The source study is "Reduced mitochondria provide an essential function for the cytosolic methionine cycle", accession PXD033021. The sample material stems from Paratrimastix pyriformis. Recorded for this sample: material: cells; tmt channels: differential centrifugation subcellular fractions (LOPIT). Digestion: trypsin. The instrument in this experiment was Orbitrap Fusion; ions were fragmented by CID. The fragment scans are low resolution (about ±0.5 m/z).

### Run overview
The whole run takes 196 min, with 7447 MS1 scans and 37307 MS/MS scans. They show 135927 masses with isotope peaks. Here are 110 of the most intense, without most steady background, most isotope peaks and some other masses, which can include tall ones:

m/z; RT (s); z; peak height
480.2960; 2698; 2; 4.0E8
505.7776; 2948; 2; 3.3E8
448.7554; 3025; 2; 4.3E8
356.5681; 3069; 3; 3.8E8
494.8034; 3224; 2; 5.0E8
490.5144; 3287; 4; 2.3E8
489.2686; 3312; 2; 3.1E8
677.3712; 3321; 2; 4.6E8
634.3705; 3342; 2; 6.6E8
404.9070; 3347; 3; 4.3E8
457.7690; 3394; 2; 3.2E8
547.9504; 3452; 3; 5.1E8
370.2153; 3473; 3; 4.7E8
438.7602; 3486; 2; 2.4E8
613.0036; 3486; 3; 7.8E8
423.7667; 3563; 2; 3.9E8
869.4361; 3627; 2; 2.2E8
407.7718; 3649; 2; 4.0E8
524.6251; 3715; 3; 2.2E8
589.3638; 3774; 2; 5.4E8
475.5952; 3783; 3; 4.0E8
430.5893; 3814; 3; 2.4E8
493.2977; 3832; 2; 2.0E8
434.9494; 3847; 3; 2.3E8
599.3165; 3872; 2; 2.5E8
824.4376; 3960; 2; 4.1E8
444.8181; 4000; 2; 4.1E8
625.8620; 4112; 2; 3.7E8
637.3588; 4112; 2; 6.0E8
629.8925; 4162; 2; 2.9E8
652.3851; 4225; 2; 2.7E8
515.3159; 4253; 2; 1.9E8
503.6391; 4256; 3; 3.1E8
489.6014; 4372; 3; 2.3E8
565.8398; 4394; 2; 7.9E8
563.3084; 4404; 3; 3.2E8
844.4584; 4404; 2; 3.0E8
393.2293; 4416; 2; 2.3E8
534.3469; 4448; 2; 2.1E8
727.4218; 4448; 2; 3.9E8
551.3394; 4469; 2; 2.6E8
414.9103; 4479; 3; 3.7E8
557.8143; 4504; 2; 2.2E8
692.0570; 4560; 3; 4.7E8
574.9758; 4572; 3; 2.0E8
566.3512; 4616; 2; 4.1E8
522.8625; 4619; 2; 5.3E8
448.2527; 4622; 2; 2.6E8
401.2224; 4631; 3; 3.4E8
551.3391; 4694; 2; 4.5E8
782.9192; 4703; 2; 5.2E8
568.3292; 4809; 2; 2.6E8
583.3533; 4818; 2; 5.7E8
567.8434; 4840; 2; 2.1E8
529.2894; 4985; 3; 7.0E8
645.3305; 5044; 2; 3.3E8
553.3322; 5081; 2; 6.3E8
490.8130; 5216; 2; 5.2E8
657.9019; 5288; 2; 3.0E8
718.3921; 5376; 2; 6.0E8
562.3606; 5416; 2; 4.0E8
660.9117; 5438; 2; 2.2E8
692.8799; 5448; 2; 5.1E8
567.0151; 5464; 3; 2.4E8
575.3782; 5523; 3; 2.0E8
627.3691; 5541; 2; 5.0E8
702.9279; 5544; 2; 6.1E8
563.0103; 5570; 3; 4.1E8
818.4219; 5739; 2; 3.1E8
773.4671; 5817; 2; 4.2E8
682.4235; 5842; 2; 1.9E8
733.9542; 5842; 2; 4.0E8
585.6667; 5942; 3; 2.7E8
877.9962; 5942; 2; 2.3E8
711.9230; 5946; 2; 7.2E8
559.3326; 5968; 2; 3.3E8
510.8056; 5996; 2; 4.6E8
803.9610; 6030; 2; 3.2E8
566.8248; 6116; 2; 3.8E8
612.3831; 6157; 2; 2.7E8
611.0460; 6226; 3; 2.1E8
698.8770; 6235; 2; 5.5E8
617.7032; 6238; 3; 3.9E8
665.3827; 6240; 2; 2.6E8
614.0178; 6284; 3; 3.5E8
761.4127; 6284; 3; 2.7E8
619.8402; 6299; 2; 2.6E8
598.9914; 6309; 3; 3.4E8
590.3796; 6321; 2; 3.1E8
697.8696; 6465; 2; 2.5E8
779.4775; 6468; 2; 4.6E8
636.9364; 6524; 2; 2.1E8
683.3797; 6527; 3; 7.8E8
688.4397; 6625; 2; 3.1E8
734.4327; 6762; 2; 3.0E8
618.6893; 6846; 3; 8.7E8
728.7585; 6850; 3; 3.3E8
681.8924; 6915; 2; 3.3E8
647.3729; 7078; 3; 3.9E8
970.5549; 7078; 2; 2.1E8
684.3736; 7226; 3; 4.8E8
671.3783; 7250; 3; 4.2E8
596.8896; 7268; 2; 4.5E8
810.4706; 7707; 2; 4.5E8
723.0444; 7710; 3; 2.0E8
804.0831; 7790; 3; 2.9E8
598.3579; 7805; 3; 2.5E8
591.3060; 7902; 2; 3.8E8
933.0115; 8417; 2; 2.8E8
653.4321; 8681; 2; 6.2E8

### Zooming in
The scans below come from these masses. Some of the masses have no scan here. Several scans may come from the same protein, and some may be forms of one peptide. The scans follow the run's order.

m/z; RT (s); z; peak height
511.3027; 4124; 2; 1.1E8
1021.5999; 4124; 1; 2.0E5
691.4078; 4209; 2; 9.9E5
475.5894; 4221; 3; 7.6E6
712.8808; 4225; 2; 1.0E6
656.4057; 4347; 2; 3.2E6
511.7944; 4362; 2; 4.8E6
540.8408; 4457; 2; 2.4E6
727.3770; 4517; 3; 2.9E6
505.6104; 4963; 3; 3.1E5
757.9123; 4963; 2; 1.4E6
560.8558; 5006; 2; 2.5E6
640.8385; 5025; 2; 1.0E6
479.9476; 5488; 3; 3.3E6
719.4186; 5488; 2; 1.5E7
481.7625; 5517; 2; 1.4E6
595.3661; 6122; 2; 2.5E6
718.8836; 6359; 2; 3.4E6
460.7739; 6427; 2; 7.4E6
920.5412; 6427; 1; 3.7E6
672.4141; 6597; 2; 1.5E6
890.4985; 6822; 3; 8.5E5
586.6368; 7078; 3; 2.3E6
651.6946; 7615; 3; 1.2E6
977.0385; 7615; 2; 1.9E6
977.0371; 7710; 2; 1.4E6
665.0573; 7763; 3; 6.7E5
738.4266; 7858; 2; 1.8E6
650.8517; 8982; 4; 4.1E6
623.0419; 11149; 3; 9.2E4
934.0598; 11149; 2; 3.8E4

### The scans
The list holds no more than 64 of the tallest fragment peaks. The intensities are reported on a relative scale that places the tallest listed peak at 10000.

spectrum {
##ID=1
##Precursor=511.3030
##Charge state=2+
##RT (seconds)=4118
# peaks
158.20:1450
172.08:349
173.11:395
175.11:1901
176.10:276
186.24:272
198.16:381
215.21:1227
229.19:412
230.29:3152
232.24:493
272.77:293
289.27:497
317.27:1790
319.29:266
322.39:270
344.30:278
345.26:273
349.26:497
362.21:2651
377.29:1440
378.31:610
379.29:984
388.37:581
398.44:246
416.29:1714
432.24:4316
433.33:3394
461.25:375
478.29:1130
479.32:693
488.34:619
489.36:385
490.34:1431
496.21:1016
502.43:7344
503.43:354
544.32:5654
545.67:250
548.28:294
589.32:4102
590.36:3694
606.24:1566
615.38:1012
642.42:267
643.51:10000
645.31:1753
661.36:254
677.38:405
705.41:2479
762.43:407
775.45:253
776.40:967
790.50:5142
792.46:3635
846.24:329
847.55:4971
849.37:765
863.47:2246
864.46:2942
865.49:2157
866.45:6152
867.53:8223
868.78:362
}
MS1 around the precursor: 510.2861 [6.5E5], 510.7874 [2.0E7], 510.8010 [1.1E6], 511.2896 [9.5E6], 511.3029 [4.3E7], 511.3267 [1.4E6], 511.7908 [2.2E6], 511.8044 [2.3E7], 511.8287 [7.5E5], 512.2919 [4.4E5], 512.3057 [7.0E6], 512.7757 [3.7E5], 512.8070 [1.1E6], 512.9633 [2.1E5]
Putative IDs:
* [+229.1629]-SVQVFGR: 0.99
From: 40S ribosomal protein S16-1 (PAPYR_5594, A0ABQ8UHB8)
Peak assignments:
* 175.11 = y1
* 232.24 = y2
* 379.29 = y3
* 478.29 = y4
* 606.24 = y5
* 705.41 = y6
* 317.27 = b1
* 416.29 = b2
* 544.32 = b3
* 643.51 = b4
* 790.50 = b5
* 847.55 = b6
* 158.20 = y1-NH3
* 215.21 = y2-NH3
* 362.21 = y3-NH3
* 461.25 = y4-NH3
* 289.27 = a1
* 388.37 = a2
* 615.38 = a4
* 502.43 = parent-H2O(2+)

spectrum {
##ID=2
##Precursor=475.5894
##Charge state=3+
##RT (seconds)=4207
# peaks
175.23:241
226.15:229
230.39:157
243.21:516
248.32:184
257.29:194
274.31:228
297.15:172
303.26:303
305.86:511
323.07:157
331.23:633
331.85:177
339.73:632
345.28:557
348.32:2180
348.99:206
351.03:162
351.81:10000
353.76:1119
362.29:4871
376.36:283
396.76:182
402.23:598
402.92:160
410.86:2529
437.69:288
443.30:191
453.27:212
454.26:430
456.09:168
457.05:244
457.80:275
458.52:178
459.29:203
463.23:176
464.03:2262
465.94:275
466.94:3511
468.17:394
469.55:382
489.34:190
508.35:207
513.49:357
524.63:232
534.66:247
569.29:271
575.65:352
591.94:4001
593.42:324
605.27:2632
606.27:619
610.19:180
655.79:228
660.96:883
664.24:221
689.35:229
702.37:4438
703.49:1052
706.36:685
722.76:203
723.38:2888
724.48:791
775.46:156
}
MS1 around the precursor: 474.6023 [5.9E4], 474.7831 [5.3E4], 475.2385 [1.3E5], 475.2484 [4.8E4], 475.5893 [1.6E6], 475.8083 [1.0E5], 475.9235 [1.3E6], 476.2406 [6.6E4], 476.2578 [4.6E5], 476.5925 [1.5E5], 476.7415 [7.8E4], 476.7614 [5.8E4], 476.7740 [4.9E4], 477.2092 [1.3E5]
Putative IDs:
* NQNRPIPPWFR: 0.99
From: Large subunit ribosomal protein L39e (PAPYR_10968, A0ABQ8U4T2)
Peak assignments:
* 175.23 = y1
* 508.35 = y3
* 605.27 = y4
* 702.37 = y5
* 351.81 = y5(2+)
* 591.94 = y9(2+)
* 243.21 = b2
* 723.38 = b6
* 362.29 = b6(2+)
* 410.86 = b7(2+)
* 459.29 = b8(2+)
* 606.27 = y4 iso1
* 703.49 = y5 iso1
* 724.48 = b6 iso1

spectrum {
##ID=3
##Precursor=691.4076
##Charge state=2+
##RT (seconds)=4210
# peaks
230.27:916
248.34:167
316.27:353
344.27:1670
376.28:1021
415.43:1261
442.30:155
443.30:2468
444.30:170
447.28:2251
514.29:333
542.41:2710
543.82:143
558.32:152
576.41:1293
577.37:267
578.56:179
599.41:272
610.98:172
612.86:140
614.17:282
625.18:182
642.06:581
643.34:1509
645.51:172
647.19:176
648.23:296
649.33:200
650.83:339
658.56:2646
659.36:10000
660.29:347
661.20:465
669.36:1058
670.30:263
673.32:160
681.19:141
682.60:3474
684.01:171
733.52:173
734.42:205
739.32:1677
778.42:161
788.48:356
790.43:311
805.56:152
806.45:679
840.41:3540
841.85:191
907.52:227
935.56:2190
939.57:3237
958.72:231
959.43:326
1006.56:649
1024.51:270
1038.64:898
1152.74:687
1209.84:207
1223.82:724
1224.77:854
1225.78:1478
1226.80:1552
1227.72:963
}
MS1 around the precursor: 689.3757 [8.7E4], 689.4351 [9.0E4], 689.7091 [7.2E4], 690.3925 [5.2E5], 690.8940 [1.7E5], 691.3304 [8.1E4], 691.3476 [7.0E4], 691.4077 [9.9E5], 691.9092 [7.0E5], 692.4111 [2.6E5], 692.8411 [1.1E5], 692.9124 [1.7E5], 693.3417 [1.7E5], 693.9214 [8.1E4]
Putative IDs:
* [+229.1629]-NVVTYEAK[+229.1629]: 0.99
From: D-alanine--D-alanine ligase (PAPYR_1583, A0ABQ8URX6)
Peak assignments:
* 376.28 = y1
* 447.28 = y2
* 576.41 = y3
* 739.32 = y4
* 840.41 = y5
* 939.57 = y6
* 1038.64 = y7
* 344.27 = b1
* 443.30 = b2
* 542.41 = b3
* 643.34 = b4
* 806.45 = b5
* 935.56 = b6
* 1006.56 = b7
* 788.48 = b5-H2O
* 316.27 = a1
* 415.43 = a2
* 514.29 = a3
* 907.52 = a6
* 682.60 = parent-H2O(2+)
* 444.30 = b2 iso1
* 577.37 = y3 iso1

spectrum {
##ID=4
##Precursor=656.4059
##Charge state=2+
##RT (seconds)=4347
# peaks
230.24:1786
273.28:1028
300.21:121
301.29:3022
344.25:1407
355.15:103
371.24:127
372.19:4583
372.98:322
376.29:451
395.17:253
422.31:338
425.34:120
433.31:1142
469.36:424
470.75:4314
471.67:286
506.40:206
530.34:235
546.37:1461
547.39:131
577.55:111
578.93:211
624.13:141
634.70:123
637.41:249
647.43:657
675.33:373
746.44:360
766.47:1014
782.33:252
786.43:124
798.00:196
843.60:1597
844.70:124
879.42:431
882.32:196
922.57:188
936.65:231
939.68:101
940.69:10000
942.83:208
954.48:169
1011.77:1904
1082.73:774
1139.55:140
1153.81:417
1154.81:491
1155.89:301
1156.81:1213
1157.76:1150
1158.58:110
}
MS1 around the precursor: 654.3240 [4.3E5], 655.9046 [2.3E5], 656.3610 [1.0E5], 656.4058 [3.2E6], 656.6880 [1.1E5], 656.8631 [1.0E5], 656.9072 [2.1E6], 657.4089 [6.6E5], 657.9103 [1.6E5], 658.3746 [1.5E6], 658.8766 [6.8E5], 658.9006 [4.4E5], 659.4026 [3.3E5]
Putative IDs:
* [+229.1629]-AAPPAELGK[+229.1629]: 0.99
From: tRNA-splicing endonuclease positive effector (PAPYR_10549, A0ABQ8U5S2)
Peak assignments:
* 376.29 = y1
* 433.31 = y2
* 546.37 = y3
* 675.33 = y4
* 746.44 = y5
* 843.60 = y6
* 422.31 = y6(2+)
* 940.69 = y7
* 470.75 = y7(2+)
* 1011.77 = y8
* 506.40 = y8(2+)
* 301.29 = b1
* 372.19 = b2
* 469.36 = b3
* 637.41 = b5
* 766.47 = b6
* 879.42 = b7
* 936.65 = b8
* 273.28 = a1
* 344.25 = a2
* 647.43 = parent-H2O(2+)
* 547.39 = y3 iso1
* 844.70 = y6 iso1

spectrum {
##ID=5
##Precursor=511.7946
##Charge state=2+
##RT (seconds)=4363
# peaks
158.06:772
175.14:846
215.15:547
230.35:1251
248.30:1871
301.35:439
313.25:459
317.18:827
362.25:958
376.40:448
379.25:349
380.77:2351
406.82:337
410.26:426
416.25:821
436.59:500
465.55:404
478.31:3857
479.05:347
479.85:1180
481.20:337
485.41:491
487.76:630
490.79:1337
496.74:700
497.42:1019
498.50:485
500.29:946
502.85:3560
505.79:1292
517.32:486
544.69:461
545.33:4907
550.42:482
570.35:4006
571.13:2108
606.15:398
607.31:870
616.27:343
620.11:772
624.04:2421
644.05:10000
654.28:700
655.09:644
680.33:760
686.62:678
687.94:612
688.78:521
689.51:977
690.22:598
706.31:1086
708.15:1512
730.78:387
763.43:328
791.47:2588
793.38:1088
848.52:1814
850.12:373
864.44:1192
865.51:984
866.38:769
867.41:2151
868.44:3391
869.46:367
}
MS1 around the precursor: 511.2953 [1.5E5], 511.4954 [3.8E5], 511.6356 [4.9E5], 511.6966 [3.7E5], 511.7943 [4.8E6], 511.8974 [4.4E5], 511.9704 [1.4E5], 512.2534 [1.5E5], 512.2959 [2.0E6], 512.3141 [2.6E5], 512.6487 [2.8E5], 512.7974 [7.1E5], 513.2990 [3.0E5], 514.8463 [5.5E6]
Relative to scan 1, this peptide measures about 0.98 Da heavier. The peaks in common include that scan's b1, b2, y1, y3 and y4.
Putative IDs:
* [+229.1629]-SVQ[+0.9840]VFGR: 0.99
From: 40S ribosomal protein S16-1 (PAPYR_5594, A0ABQ8UHB8)
Peak assignments:
* 175.14 = y1
* 379.25 = y3
* 478.31 = y4
* 607.31 = y5
* 706.31 = y6
* 317.18 = b1
* 416.25 = b2
* 545.33 = b3
* 791.47 = b5
* 848.52 = b6
* 158.06 = y1-NH3
* 215.15 = y2-NH3
* 362.25 = y3-NH3
* 517.32 = a3
* 763.43 = a5
* 502.85 = parent-H2O(2+)

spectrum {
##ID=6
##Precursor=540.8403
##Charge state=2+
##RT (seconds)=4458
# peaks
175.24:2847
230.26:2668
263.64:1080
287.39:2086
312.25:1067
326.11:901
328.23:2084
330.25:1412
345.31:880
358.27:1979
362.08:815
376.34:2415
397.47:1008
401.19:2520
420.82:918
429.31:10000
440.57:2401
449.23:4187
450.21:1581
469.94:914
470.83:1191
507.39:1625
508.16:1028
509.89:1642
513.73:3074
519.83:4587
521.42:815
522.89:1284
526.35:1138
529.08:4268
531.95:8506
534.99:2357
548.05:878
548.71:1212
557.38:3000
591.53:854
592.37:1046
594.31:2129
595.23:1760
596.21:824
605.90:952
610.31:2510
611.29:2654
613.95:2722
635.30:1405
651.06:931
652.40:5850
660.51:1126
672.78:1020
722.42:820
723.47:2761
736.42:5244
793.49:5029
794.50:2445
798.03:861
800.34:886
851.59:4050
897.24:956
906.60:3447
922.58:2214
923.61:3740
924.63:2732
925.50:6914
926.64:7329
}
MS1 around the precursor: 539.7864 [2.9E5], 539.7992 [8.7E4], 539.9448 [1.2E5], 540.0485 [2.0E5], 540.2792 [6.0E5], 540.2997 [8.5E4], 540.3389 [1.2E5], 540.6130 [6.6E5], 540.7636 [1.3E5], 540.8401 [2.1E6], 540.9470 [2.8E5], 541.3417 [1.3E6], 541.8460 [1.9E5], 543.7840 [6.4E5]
Putative IDs:
* [+229.1629]-GAAPPLGLR: 0.95
From: tRNA-splicing endonuclease positive effector (PAPYR_10549, A0ABQ8U5S2)
Peak assignments:
* 175.24 = y1
* 345.31 = y3
* 652.40 = y6
* 723.47 = y7
* 794.50 = y8
* 358.27 = b2
* 429.31 = b3
* 526.35 = b4
* 736.42 = b6
* 793.49 = b7
* 906.60 = b8
* 328.23 = y3-NH3
* 330.25 = a2
* 401.19 = a3
* 531.95 = parent-H2O(2+)

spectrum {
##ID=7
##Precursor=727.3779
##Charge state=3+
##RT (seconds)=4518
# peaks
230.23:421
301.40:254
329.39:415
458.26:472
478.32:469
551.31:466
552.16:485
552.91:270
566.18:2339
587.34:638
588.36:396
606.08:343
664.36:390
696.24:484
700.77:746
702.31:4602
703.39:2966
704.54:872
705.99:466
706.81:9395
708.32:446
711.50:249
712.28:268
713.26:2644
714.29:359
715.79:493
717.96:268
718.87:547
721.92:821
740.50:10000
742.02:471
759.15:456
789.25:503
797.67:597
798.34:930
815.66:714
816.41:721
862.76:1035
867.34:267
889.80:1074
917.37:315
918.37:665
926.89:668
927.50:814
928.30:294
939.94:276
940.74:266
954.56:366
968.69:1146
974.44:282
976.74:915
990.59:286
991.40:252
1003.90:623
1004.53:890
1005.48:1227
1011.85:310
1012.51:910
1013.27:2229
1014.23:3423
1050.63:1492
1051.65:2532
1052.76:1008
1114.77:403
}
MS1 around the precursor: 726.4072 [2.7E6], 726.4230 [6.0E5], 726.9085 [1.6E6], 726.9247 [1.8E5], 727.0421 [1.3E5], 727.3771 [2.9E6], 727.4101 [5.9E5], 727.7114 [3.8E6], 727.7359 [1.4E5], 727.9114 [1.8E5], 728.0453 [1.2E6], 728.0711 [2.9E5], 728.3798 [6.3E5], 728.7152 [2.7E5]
Putative IDs:
* [+229.1629]-VEEDSQGRPSTTLFTGAR: 0.99
From: tRNA-splicing endonuclease positive effector (PAPYR_10549, A0ABQ8U5S2)
Peak assignments:
* 551.31 = y5
* 664.36 = y6
* 1050.63 = y10
* 797.67 = y15(2+)
* 329.39 = b1
* 458.26 = b2
* 587.34 = b3
* 702.31 = b4
* 789.25 = b5
* 917.37 = b6
* 974.44 = b7
* 566.18 = b8(2+)
* 708.32 = b11(2+)
* 815.66 = b13(2+)

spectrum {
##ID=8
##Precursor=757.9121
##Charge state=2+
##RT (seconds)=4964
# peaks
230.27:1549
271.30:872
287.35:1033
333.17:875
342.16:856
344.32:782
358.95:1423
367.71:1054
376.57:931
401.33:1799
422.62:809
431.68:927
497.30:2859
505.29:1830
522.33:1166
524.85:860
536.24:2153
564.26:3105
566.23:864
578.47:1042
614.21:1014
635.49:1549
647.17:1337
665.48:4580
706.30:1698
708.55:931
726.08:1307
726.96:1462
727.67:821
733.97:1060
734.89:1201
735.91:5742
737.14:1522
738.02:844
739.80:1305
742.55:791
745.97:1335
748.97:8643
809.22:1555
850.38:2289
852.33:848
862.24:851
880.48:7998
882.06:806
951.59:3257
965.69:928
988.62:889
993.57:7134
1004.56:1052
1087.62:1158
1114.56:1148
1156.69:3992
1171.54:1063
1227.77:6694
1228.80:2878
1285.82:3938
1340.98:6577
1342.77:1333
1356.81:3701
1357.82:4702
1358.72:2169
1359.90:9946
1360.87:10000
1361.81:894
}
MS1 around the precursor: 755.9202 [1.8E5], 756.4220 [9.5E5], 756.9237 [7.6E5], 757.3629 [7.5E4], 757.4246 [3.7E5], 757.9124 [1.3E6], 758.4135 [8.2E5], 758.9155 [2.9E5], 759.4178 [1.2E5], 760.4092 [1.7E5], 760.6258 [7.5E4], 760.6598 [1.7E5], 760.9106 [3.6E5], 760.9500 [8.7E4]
Putative IDs:
* [+229.1629]-GGGYTSQIYAIR: 0.99
From: 40S ribosomal protein S16-1 (PAPYR_5594, A0ABQ8UHB8)
Peak assignments:
* 522.33 = y4
* 635.49 = y5
* 951.59 = y8
* 1114.56 = y9
* 287.35 = b1
* 344.32 = b2
* 401.33 = b3
* 564.26 = b4
* 665.48 = b5
* 880.48 = b7
* 993.57 = b8
* 1156.69 = b9
* 1227.77 = b10
* 271.30 = y2-NH3
* 748.97 = parent-H2O(2+)

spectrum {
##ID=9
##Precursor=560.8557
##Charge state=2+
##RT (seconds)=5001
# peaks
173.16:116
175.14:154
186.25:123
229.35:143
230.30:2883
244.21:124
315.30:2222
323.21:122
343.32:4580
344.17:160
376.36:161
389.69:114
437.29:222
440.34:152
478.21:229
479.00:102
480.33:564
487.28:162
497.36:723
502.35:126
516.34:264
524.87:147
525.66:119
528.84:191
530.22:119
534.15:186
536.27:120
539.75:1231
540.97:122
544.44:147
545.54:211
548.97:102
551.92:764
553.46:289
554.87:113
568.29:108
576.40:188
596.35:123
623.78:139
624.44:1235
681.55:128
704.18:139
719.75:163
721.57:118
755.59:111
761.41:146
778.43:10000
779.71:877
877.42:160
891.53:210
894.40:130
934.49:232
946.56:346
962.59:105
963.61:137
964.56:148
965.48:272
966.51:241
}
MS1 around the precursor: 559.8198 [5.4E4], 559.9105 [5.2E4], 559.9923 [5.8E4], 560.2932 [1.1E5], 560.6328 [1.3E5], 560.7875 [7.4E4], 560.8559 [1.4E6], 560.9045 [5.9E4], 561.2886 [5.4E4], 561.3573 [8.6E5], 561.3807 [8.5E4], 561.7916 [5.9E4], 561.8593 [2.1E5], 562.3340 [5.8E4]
Putative IDs:
* [+229.1629]-IPLAPPQR: 0.90
From: tRNA-splicing endonuclease positive effector (PAPYR_10549, A0ABQ8U5S2)
Peak assignments:
* 497.36 = y4
* 778.43 = y7
* 343.32 = b1
* 553.46 = b3
* 624.44 = b4
* 946.56 = b7
* 480.33 = y4-NH3
* 315.30 = a1
* 551.92 = parent-H2O(2+)

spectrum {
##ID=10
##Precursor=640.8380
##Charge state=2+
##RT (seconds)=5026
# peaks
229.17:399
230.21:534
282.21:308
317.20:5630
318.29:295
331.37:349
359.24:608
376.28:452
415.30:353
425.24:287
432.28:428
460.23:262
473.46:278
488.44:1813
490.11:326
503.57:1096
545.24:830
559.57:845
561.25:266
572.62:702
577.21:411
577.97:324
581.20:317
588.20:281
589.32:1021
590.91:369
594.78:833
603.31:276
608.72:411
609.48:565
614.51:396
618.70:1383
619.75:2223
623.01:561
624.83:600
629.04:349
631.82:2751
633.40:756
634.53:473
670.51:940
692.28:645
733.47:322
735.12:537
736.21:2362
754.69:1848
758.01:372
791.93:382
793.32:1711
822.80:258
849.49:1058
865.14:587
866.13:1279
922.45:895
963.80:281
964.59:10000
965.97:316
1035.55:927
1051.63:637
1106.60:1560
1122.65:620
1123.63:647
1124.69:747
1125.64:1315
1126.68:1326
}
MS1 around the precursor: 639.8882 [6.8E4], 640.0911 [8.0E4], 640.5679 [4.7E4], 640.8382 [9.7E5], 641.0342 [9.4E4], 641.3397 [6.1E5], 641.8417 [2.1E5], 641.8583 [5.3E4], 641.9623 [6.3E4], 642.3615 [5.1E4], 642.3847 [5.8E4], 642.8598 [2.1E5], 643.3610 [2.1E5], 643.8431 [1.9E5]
Putative IDs:
* [+229.1629]-EETFLDAAR: 0.99
From: tRNA-splicing endonuclease positive effector (PAPYR_10549, A0ABQ8U5S2)
Peak assignments:
* 317.20 = y3
* 432.28 = y4
* 545.24 = y5
* 793.32 = y7
* 922.45 = y8
* 359.24 = b1
* 488.44 = b2
* 589.32 = b3
* 849.49 = b5
* 964.59 = b6
* 1035.55 = b7
* 1106.60 = b8
* 229.17 = y2-NH3
* 415.30 = y4-NH3
* 331.37 = a1
* 460.23 = a2
* 561.25 = a3
* 631.82 = parent-H2O(2+)

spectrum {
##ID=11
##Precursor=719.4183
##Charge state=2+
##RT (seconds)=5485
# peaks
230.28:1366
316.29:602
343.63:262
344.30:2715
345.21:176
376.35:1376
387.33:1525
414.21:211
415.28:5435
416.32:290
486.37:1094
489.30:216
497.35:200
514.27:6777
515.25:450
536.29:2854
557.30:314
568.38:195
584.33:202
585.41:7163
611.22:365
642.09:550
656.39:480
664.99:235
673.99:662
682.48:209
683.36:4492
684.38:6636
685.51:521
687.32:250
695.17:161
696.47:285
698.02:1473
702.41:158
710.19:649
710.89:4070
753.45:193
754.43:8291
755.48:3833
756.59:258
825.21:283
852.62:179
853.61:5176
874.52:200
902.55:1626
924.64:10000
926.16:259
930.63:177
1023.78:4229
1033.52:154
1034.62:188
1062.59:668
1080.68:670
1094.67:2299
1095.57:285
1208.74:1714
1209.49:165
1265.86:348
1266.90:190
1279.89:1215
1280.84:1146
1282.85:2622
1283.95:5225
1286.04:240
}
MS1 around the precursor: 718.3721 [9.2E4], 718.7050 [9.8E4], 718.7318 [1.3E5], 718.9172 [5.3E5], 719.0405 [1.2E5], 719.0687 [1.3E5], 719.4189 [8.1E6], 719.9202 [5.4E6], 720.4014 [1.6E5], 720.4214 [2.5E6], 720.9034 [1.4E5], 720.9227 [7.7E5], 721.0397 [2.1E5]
Putative IDs:
* [+229.1629]-NAVAVAFC[+57.0215]K[+229.1629]: 0.99
From: 40S ribosomal protein S16-1 (PAPYR_5594, A0ABQ8UHB8)
Peak assignments:
* 376.35 = y1
* 536.29 = y2
* 683.36 = y3
* 754.43 = y4
* 853.61 = y5
* 924.64 = y6
* 1023.78 = y7
* 1094.67 = y8
* 344.30 = b1
* 415.28 = b2
* 514.27 = b3
* 585.41 = b4
* 684.38 = b5
* 902.55 = b7
* 1062.59 = b8
* 497.35 = b3-NH3
* 568.38 = b4-NH3
* 316.29 = a1
* 387.33 = a2
* 486.37 = a3
* 557.30 = a4
* 656.39 = a5
* 874.52 = a7
* 416.32 = b2 iso1
* 515.25 = b3 iso1
* 685.51 = b5 iso1
* 1095.57 = y8 iso1

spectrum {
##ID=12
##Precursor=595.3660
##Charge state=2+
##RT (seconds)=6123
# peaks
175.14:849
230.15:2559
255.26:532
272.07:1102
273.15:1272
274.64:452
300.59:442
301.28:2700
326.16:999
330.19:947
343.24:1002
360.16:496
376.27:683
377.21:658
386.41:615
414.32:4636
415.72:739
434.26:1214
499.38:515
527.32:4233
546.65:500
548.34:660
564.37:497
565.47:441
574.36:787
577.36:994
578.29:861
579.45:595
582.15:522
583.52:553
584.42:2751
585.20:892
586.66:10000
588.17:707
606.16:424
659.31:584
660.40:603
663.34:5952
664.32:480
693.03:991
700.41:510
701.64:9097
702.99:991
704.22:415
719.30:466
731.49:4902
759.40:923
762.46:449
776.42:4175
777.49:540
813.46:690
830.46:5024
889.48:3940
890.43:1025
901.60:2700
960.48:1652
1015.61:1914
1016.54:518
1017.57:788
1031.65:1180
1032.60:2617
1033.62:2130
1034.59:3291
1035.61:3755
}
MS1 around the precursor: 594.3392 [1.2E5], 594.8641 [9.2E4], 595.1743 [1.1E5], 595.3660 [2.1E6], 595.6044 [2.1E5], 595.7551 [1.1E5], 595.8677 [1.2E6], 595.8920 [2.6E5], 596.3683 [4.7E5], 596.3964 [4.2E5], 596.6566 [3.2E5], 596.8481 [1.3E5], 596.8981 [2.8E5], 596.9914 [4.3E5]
Putative IDs:
* [+229.1629]-ALIGFVANR: 0.99
From: tRNA-splicing endonuclease positive effector (PAPYR_10549, A0ABQ8U5S2)
Peak assignments:
* 175.14 = y1
* 360.16 = y3
* 230.15 = y4(2+)
* 663.34 = y6
* 776.42 = y7
* 889.48 = y8
* 301.28 = b1
* 414.32 = b2
* 527.32 = b3
* 584.42 = b4
* 731.49 = b5
* 830.46 = b6
* 901.60 = b7
* 1015.61 = b8
* 272.07 = y2-NH3
* 343.24 = y3-NH3
* 759.40 = y7-NH3
* 273.15 = a1
* 386.41 = a2
* 499.38 = a3
* 586.66 = parent-H2O(2+)
* 664.32 = y6 iso1
* 777.49 = y7 iso1
* 890.43 = y8 iso1
* 1016.54 = b8 iso1

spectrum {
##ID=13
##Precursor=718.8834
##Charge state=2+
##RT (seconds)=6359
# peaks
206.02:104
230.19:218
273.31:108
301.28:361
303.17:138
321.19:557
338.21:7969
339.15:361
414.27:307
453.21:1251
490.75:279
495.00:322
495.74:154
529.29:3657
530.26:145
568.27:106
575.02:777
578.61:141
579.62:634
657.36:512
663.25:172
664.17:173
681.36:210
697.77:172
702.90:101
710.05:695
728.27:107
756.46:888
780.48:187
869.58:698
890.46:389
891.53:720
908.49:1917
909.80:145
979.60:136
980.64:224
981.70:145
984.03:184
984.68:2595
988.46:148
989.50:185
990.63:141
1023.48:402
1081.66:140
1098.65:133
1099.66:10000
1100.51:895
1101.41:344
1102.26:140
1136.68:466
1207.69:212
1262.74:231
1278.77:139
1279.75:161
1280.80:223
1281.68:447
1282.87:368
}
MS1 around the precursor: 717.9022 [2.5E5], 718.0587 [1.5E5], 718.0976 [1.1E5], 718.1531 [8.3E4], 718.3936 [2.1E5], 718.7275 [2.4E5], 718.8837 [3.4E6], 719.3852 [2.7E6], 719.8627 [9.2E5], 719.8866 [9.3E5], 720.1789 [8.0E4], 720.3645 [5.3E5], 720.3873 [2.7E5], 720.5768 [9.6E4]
Putative IDs:
* [+229.1629]-ALDQVLDDYR: 0.99
From: tRNA-splicing endonuclease positive effector (PAPYR_10549, A0ABQ8U5S2)
Peak assignments:
* 338.21 = y2
* 453.21 = y3
* 568.27 = y4
* 681.36 = y5
* 908.49 = y7
* 1023.48 = y8
* 1136.68 = y9
* 301.28 = b1
* 414.27 = b2
* 529.29 = b3
* 657.36 = b4
* 756.46 = b5
* 869.58 = b6
* 984.68 = b7
* 1099.66 = b8
* 1262.74 = b9
* 321.19 = y2-NH3
* 890.46 = y7-H2O
* 891.53 = y7-NH3
* 710.05 = parent-H2O(2+)
* 530.26 = b3 iso1
* 1100.51 = b8 iso1

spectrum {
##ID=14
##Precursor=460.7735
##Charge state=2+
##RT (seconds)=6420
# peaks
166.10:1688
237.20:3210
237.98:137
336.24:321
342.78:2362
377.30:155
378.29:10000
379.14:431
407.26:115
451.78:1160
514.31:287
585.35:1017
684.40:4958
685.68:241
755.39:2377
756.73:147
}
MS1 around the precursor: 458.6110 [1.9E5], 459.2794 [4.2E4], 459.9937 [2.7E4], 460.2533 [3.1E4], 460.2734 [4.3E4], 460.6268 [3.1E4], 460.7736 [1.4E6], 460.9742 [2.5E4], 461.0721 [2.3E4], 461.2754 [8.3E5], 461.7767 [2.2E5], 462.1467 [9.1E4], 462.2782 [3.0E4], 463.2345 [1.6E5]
Relative to scan 11, the neutral mass is about 517.29 Da lighter. Recurring here: that scan's b3, b4 and b5. Moved by the same mass: that scan's y3 to 166.10 (y1 here), y4 to 237.20 (y2 here), y5 to 336.24 (y3 here), y6 to 407.26 (y4 here).
Putative IDs:
* [+229.1629]-NAVAVAF: 0.99
From: 40S ribosomal protein S16-1 (PAPYR_5594, A0ABQ8UHB8)
Peak assignments:
* 166.10 = y1
* 237.20 = y2
* 336.24 = y3
* 407.26 = y4
* 514.31 = b3
* 585.35 = b4
* 684.40 = b5
* 755.39 = b6
* 451.78 = parent-H2O(2+)

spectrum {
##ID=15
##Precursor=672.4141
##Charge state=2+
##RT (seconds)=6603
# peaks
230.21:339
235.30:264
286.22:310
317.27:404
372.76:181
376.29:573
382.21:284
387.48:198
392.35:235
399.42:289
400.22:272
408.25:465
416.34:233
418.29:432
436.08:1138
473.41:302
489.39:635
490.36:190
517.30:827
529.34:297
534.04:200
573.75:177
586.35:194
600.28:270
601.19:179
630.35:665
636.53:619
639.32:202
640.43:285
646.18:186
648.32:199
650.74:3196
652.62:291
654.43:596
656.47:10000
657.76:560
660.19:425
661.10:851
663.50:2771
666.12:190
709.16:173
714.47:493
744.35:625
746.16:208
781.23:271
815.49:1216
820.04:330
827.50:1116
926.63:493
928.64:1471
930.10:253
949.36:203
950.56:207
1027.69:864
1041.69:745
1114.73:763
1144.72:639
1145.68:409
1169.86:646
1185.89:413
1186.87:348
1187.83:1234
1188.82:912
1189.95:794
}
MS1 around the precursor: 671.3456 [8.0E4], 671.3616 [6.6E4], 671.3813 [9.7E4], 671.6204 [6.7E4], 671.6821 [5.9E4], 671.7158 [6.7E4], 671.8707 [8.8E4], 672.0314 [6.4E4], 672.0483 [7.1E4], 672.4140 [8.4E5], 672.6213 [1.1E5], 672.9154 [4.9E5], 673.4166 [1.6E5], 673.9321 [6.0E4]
Putative IDs:
* [+229.1629]-STVINALLQR: 0.99
From: GTPase LSG1-2 (PAPYR_4945, A0ABQ8UIU6)
Peak assignments:
* 416.34 = y3
* 529.34 = y4
* 714.47 = y6
* 827.50 = y7
* 926.63 = y8
* 1027.69 = y9
* 317.27 = b1
* 418.29 = b2
* 517.30 = b3
* 630.35 = b4
* 744.35 = b5
* 815.49 = b6
* 928.64 = b7
* 1041.69 = b8
* 1169.86 = b9
* 286.22 = y2-NH3
* 489.39 = a3
* 663.50 = parent-H2O(2+)

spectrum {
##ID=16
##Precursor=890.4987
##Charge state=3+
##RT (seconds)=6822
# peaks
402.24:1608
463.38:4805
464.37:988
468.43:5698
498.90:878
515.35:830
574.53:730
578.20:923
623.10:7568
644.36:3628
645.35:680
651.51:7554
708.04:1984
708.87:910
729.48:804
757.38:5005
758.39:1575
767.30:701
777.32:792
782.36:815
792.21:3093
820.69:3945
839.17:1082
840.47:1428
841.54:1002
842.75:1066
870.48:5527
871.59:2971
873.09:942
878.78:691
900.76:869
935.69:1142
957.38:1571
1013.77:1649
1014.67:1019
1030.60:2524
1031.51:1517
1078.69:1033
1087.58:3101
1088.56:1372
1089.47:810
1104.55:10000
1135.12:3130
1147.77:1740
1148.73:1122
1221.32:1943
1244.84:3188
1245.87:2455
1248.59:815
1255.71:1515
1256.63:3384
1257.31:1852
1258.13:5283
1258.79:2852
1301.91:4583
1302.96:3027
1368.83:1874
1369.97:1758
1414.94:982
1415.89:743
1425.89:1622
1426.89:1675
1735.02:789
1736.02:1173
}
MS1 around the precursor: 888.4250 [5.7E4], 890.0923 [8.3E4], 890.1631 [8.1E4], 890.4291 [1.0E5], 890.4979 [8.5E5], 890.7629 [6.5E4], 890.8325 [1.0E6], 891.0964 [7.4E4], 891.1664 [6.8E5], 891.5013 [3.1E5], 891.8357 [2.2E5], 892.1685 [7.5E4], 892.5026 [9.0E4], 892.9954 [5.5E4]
Putative IDs:
* [+229.1629]-GDLELIC[+57.0215]GPALGPPDK[+229.1629]DSK[+229.1629]: 0.99
From: tRNA-splicing endonuclease positive effector (PAPYR_10549, A0ABQ8U5S2)
Peak assignments:
* 463.38 = y2
* 935.69 = y4
* 468.43 = y4(2+)
* 574.53 = y6(2+)
* 1244.84 = y7
* 623.10 = y7(2+)
* 1301.91 = y8
* 651.51 = y8(2+)
* 1414.94 = y9
* 708.04 = y9(2+)
* 792.21 = y11(2+)
* 820.69 = y12(2+)
* 900.76 = y13(2+)
* 957.38 = y14(2+)
* 1013.77 = y15(2+)
* 1135.12 = y17(2+)
* 402.24 = b2
* 515.35 = b3
* 644.36 = b4
* 757.38 = b5
* 870.48 = b6
* 1030.60 = b7
* 1087.58 = b8
* 1255.71 = b10
* 1368.83 = b11
* 1425.89 = b12
* 1735.02 = b15
* 1104.55 = b17(2+)
* 729.48 = a5
* 1147.77 = y6 or b18(2+)
* 464.37 = y2 iso1
* 645.35 = b4 iso1
* 758.39 = b5 iso1
* 871.59 = b6 iso1
* 1031.51 = b7 iso1
* 1088.56 = b8 iso1
* 1245.87 = y7 iso1
* 1302.96 = y8 iso1
* 1369.97 = b11 iso1
* 1415.89 = y9 iso1
* 1426.89 = b12 iso1

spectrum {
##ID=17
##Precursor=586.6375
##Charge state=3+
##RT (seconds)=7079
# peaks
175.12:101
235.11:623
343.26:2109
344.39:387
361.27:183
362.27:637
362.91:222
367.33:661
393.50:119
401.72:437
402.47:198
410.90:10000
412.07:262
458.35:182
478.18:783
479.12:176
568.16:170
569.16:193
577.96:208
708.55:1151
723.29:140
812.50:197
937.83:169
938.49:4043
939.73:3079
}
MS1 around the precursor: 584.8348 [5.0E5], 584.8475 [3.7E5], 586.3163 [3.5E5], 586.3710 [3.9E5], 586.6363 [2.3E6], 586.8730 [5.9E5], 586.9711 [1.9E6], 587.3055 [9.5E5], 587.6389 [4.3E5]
Putative IDs:
* [+229.1629]-LWFFDPHQDPAR: 0.99
From: tRNA-splicing endonuclease positive effector (PAPYR_10549, A0ABQ8U5S2)
Peak assignments:
* 175.12 = y1
* 723.29 = y6
* 362.27 = y6(2+)
* 410.90 = y7(2+)
* 938.49 = b5
* 401.72 = y7-H2O(2+)
* 577.96 = b7-H2O(2+)
* 343.26 = y3 or b1
* 708.55 = b9(2+) or y11(2+)

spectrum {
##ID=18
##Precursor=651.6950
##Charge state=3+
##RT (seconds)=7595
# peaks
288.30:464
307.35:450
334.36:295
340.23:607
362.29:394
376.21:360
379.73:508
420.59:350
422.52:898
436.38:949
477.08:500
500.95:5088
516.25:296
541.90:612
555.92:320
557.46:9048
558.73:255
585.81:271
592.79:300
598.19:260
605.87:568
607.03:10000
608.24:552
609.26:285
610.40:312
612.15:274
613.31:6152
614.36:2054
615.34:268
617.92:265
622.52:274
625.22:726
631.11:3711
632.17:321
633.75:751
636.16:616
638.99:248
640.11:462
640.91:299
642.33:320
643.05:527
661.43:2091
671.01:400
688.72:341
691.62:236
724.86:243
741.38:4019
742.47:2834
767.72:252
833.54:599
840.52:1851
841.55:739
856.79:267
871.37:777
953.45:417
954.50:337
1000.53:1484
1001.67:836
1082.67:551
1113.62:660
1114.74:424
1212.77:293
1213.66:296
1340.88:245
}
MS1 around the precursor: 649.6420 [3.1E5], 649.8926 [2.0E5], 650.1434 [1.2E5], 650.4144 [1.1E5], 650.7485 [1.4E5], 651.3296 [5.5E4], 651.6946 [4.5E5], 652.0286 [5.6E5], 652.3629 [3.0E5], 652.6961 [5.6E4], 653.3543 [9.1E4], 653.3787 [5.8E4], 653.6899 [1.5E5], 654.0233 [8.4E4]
Putative IDs:
* [+229.1629]-VN[+0.9840]GC[+57.0215]PIELVQPEVLR: 0.95
From: 40S ribosomal protein S16-1 (PAPYR_5594, A0ABQ8UHB8)
Peak assignments:
* 288.30 = y2
* 516.25 = y4
* 613.31 = y5
* 741.38 = y6
* 840.52 = y7
* 1082.67 = y9
* 541.90 = y9(2+)
* 661.43 = b4
* 871.37 = b6
* 436.38 = b6(2+)
* 1000.53 = b7
* 500.95 = b7(2+)
* 1113.62 = b8
* 557.46 = b8(2+)
* 1212.77 = b9
* 607.03 = b9(2+)
* 671.01 = b10(2+)
* 833.54 = b13(2+)
* 614.36 = y5 iso1
* 841.55 = y7 iso1
* 1001.67 = b7 iso1
* 1114.74 = b8 iso1

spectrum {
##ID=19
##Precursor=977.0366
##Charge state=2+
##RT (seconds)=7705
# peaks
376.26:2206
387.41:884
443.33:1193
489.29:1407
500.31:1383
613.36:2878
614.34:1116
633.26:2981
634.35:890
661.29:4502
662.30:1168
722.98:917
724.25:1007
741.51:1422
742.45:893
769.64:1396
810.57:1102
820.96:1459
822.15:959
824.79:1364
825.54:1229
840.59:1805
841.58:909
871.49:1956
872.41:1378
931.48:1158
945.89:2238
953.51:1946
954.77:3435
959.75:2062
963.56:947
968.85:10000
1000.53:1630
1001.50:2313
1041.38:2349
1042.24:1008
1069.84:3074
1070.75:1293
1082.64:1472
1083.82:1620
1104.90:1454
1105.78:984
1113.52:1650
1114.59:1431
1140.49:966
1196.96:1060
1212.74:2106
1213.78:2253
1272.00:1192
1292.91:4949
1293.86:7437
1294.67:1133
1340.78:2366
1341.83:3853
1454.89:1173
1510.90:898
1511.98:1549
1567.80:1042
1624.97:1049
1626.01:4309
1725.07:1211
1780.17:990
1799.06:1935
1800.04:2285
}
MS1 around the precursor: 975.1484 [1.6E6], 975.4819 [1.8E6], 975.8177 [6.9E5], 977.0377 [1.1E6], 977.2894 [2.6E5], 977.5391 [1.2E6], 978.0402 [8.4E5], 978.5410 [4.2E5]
Putative IDs:
* [+229.1629]-VN[+0.9840]GC[+57.0215]PIELVQPEVLR: 0.35
From: 40S ribosomal protein S16-1 (PAPYR_5594, A0ABQ8UHB8), if the peptide is right
Peak assignments:
* 387.41 = y3
* 613.36 = y5
* 741.51 = y6
* 840.59 = y7
* 953.51 = y8
* 1082.64 = y9
* 1292.91 = y11
* 1624.97 = y14
* 661.29 = b4
* 871.49 = b6
* 1000.53 = b7
* 1113.52 = b8
* 1212.74 = b9
* 1340.78 = b10
* 633.26 = a4
* 614.34 = y5 iso1
* 662.30 = b4 iso1
* 742.45 = y6 iso1
* 841.58 = y7 iso1
* 872.41 = b6 iso1
* 1114.59 = b8 iso1

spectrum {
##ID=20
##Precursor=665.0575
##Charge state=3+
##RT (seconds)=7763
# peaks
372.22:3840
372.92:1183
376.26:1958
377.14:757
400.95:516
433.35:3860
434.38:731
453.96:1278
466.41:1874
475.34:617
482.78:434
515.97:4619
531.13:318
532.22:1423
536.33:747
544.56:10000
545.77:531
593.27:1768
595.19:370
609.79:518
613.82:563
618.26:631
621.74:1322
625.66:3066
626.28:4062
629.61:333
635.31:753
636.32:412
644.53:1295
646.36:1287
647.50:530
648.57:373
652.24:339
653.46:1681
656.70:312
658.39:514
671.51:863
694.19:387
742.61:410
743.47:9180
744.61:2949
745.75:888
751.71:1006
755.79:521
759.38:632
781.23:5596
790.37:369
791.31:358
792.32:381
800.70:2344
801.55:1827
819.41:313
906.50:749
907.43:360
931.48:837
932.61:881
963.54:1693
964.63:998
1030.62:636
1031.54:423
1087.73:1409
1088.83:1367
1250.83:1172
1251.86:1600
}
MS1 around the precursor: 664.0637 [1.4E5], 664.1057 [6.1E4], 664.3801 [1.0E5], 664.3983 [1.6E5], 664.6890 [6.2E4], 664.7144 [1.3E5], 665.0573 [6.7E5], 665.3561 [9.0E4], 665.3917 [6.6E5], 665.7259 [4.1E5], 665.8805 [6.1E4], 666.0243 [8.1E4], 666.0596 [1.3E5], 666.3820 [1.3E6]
Putative IDs:
* [+229.1629]-TSLIVGMVGYPNVGK[+229.1629]: 0.99
From: GTPase LSG1-2 (PAPYR_4945, A0ABQ8UIU6)
Peak assignments:
* 376.26 = y1
* 433.35 = y2
* 646.36 = y4
* 906.50 = y6
* 453.96 = y6(2+)
* 963.54 = y7
* 644.53 = b4
* 931.48 = b7
* 466.41 = b7(2+)
* 1030.62 = b8
* 515.97 = b8(2+)
* 1087.73 = b9
* 544.56 = b9(2+)
* 781.23 = b13(2+)
* 372.22 = y5(2+) or b5(2+)
* 532.22 = y8(2+) or y3
* 625.66 = y10(2+) or b10(2+)
* 743.47 = y5 or b5
* 800.70 = b14-H2O(2+) or b6
* 1250.83 = b10 or y10
* 434.38 = y2 iso1
* 647.50 = y4 iso1
* 907.43 = y6 iso1
* 964.63 = y7 iso1
* 1031.54 = b8 iso1

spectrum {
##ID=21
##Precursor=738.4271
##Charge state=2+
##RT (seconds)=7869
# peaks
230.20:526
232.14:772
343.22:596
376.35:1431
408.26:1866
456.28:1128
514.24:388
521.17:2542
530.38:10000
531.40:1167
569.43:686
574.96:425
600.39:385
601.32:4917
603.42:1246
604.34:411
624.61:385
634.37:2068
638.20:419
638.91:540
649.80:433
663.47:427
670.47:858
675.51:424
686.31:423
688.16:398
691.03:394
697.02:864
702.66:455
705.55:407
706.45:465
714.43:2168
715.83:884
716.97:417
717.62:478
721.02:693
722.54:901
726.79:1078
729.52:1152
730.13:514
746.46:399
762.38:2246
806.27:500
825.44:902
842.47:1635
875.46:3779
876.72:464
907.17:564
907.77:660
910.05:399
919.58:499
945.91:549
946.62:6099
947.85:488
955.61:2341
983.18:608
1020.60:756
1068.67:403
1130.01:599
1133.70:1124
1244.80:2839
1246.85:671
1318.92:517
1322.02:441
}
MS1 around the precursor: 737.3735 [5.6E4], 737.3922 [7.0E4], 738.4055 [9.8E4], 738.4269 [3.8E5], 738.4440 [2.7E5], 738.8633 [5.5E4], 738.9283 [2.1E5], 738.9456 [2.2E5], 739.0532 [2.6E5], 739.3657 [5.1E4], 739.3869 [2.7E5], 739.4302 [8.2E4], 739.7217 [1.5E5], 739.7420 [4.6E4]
Putative IDs:
* [+229.1629]-LLLTMSGLADGR: 0.90
From: tRNA-splicing endonuclease positive effector (PAPYR_10549, A0ABQ8U5S2)
Peak assignments:
* 232.14 = y2
* 675.51 = y7
* 806.27 = y8
* 1020.60 = y10
* 1133.70 = y11
* 343.22 = b1
* 456.28 = b2
* 569.43 = b3
* 670.47 = b4
* 1244.80 = b10
* 514.24 = y5-NH3
* 729.52 = parent-H2O(2+)

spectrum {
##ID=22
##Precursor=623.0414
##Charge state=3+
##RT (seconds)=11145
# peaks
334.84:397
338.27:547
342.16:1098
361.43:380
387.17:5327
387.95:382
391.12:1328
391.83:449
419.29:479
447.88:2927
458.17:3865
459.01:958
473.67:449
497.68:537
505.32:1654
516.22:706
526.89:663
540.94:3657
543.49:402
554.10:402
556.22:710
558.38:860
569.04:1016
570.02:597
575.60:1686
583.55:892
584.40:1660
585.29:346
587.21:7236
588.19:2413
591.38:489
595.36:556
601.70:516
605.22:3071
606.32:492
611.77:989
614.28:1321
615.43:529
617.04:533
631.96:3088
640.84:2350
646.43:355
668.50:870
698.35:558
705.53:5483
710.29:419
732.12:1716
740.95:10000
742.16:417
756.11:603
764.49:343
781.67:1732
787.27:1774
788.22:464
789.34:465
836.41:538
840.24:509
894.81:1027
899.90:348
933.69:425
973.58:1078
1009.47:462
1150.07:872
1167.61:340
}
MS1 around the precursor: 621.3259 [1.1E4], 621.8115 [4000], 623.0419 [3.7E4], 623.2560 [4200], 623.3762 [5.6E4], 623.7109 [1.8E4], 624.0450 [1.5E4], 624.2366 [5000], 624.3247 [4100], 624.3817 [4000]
Putative IDs:
* [+229.1629]-LLLVLLDASLEAPDR: 0.99
From: tRNA-splicing endonuclease positive effector (PAPYR_10549, A0ABQ8U5S2)
Peak assignments:
* 387.17 = y3
* 458.17 = y4
* 587.21 = y5
* 787.27 = y7
* 973.58 = y9
* 668.50 = b4
* 781.67 = b5
* 894.81 = b6
* 447.88 = b6(2+)
* 505.32 = b7(2+)
* 540.94 = b8(2+)
* 1167.61 = b9
* 584.40 = b9(2+)
* 705.53 = b11(2+)
* 740.95 = b12(2+)
* 575.60 = b9-H2O(2+)
* 631.96 = b10-H2O(2+)
* 732.12 = b12-H2O(2+)
* 640.84 = b10(2+) or y12-H2O(2+)
* 459.01 = y4 iso1
* 588.19 = y5 iso1
* 788.22 = y7 iso1

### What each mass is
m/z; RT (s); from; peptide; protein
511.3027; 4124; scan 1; [+229.1629]-SVQVFGR; 40S ribosomal protein S16-1 (A0ABQ8UHB8)
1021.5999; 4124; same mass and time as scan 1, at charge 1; [+229.1629]-SVQVFGR; 40S ribosomal protein S16-1 (A0ABQ8UHB8)
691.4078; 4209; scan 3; [+229.1629]-NVVTYEAK[+229.1629]; D-alanine--D-alanine ligase (A0ABQ8URX6)
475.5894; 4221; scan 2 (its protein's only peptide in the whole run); NQNRPIPPWFR; Large subunit ribosomal protein L39e (A0ABQ8U4T2) (rests on one peptide)
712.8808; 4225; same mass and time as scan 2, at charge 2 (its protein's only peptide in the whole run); NQNRPIPPWFR; Large subunit ribosomal protein L39e (A0ABQ8U4T2) (rests on one peptide)
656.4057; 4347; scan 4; [+229.1629]-AAPPAELGK[+229.1629]; tRNA-splicing endonuclease positive effector (A0ABQ8U5S2)
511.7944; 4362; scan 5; [+229.1629]-SVQ[+0.9840]VFGR; 40S ribosomal protein S16-1 (A0ABQ8UHB8)
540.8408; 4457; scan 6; [+229.1629]-GAAPPLGLR; tRNA-splicing endonuclease positive effector (A0ABQ8U5S2)
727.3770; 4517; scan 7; [+229.1629]-VEEDSQGRPSTTLFTGAR; tRNA-splicing endonuclease positive effector (A0ABQ8U5S2)
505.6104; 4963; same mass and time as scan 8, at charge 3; [+229.1629]-GGGYTSQIYAIR; 40S ribosomal protein S16-1 (A0ABQ8UHB8)
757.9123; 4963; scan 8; [+229.1629]-GGGYTSQIYAIR; 40S ribosomal protein S16-1 (A0ABQ8UHB8)
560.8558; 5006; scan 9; [+229.1629]-IPLAPPQR; tRNA-splicing endonuclease positive effector (A0ABQ8U5S2)
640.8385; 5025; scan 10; [+229.1629]-EETFLDAAR; tRNA-splicing endonuclease positive effector (A0ABQ8U5S2)
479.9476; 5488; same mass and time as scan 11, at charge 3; [+229.1629]-NAVAVAFC[+57.0215]K[+229.1629]; 40S ribosomal protein S16-1 (A0ABQ8UHB8)
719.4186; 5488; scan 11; [+229.1629]-NAVAVAFC[+57.0215]K[+229.1629]; 40S ribosomal protein S16-1 (A0ABQ8UHB8)
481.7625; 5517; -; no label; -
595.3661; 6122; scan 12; [+229.1629]-ALIGFVANR; tRNA-splicing endonuclease positive effector (A0ABQ8U5S2)
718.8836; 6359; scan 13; [+229.1629]-ALDQVLDDYR; tRNA-splicing endonuclease positive effector (A0ABQ8U5S2)
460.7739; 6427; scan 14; [+229.1629]-NAVAVAF; 40S ribosomal protein S16-1 (A0ABQ8UHB8)
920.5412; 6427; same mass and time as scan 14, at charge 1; [+229.1629]-NAVAVAF; 40S ribosomal protein S16-1 (A0ABQ8UHB8)
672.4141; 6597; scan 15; [+229.1629]-STVINALLQR; GTPase LSG1-2 (A0ABQ8UIU6)
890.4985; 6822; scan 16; [+229.1629]-GDLELIC[+57.0215]GPALGPPDK[+229.1629]DSK[+229.1629]; tRNA-splicing endonuclease positive effector (A0ABQ8U5S2)
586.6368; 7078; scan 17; [+229.1629]-LWFFDPHQDPAR; tRNA-splicing endonuclease positive effector (A0ABQ8U5S2)
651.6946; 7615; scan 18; [+229.1629]-VN[+0.9840]GC[+57.0215]PIELVQPEVLR; 40S ribosomal protein S16-1 (A0ABQ8UHB8)
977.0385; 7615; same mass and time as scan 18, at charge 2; [+229.1629]-VN[+0.9840]GC[+57.0215]PIELVQPEVLR; 40S ribosomal protein S16-1 (A0ABQ8UHB8)
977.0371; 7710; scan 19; [+229.1629]-VN[+0.9840]GC[+57.0215]PIELVQPEVLR (only a guess); 40S ribosomal protein S16-1 (A0ABQ8UHB8), if the peptide is right
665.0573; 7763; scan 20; [+229.1629]-TSLIVGMVGYPNVGK[+229.1629]; GTPase LSG1-2 (A0ABQ8UIU6)
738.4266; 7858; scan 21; [+229.1629]-LLLTMSGLADGR; tRNA-splicing endonuclease positive effector (A0ABQ8U5S2)
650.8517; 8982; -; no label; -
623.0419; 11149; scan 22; [+229.1629]-LLLVLLDASLEAPDR; tRNA-splicing endonuclease positive effector (A0ABQ8U5S2)
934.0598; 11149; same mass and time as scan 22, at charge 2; [+229.1629]-LLLVLLDASLEAPDR; tRNA-splicing endonuclease positive effector (A0ABQ8U5S2)

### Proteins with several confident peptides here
- Scans 1, 5, 8, 11, 14 and 18: 5 peptides of 40S ribosomal protein S16-1 (PAPYR_5594, A0ABQ8UHB8). These scans cover residues 7-13, 16-24, 32-46 and 72-83 of its 144 residues. Scan 19 may belong here too.
- Scans 4, 6, 7, 9, 10, 12, 13, 16, 17, 21 and 22: 11 peptides of tRNA-splicing endonuclease positive effector (PAPYR_10549, A0ABQ8U5S2). These scans cover residues 244-251, 253-262, 336-344, 858-866, 1334-1348, 1362-1380, 1817-1828, 1845-1862, 1949-1957, 2152-2160 and 2782-2793 of its 3214 residues.
- Scans 15 and 20: 2 peptides of GTPase LSG1-2 (PAPYR_4945, A0ABQ8UIU6). These scans cover residues 411-435 of its 786 residues.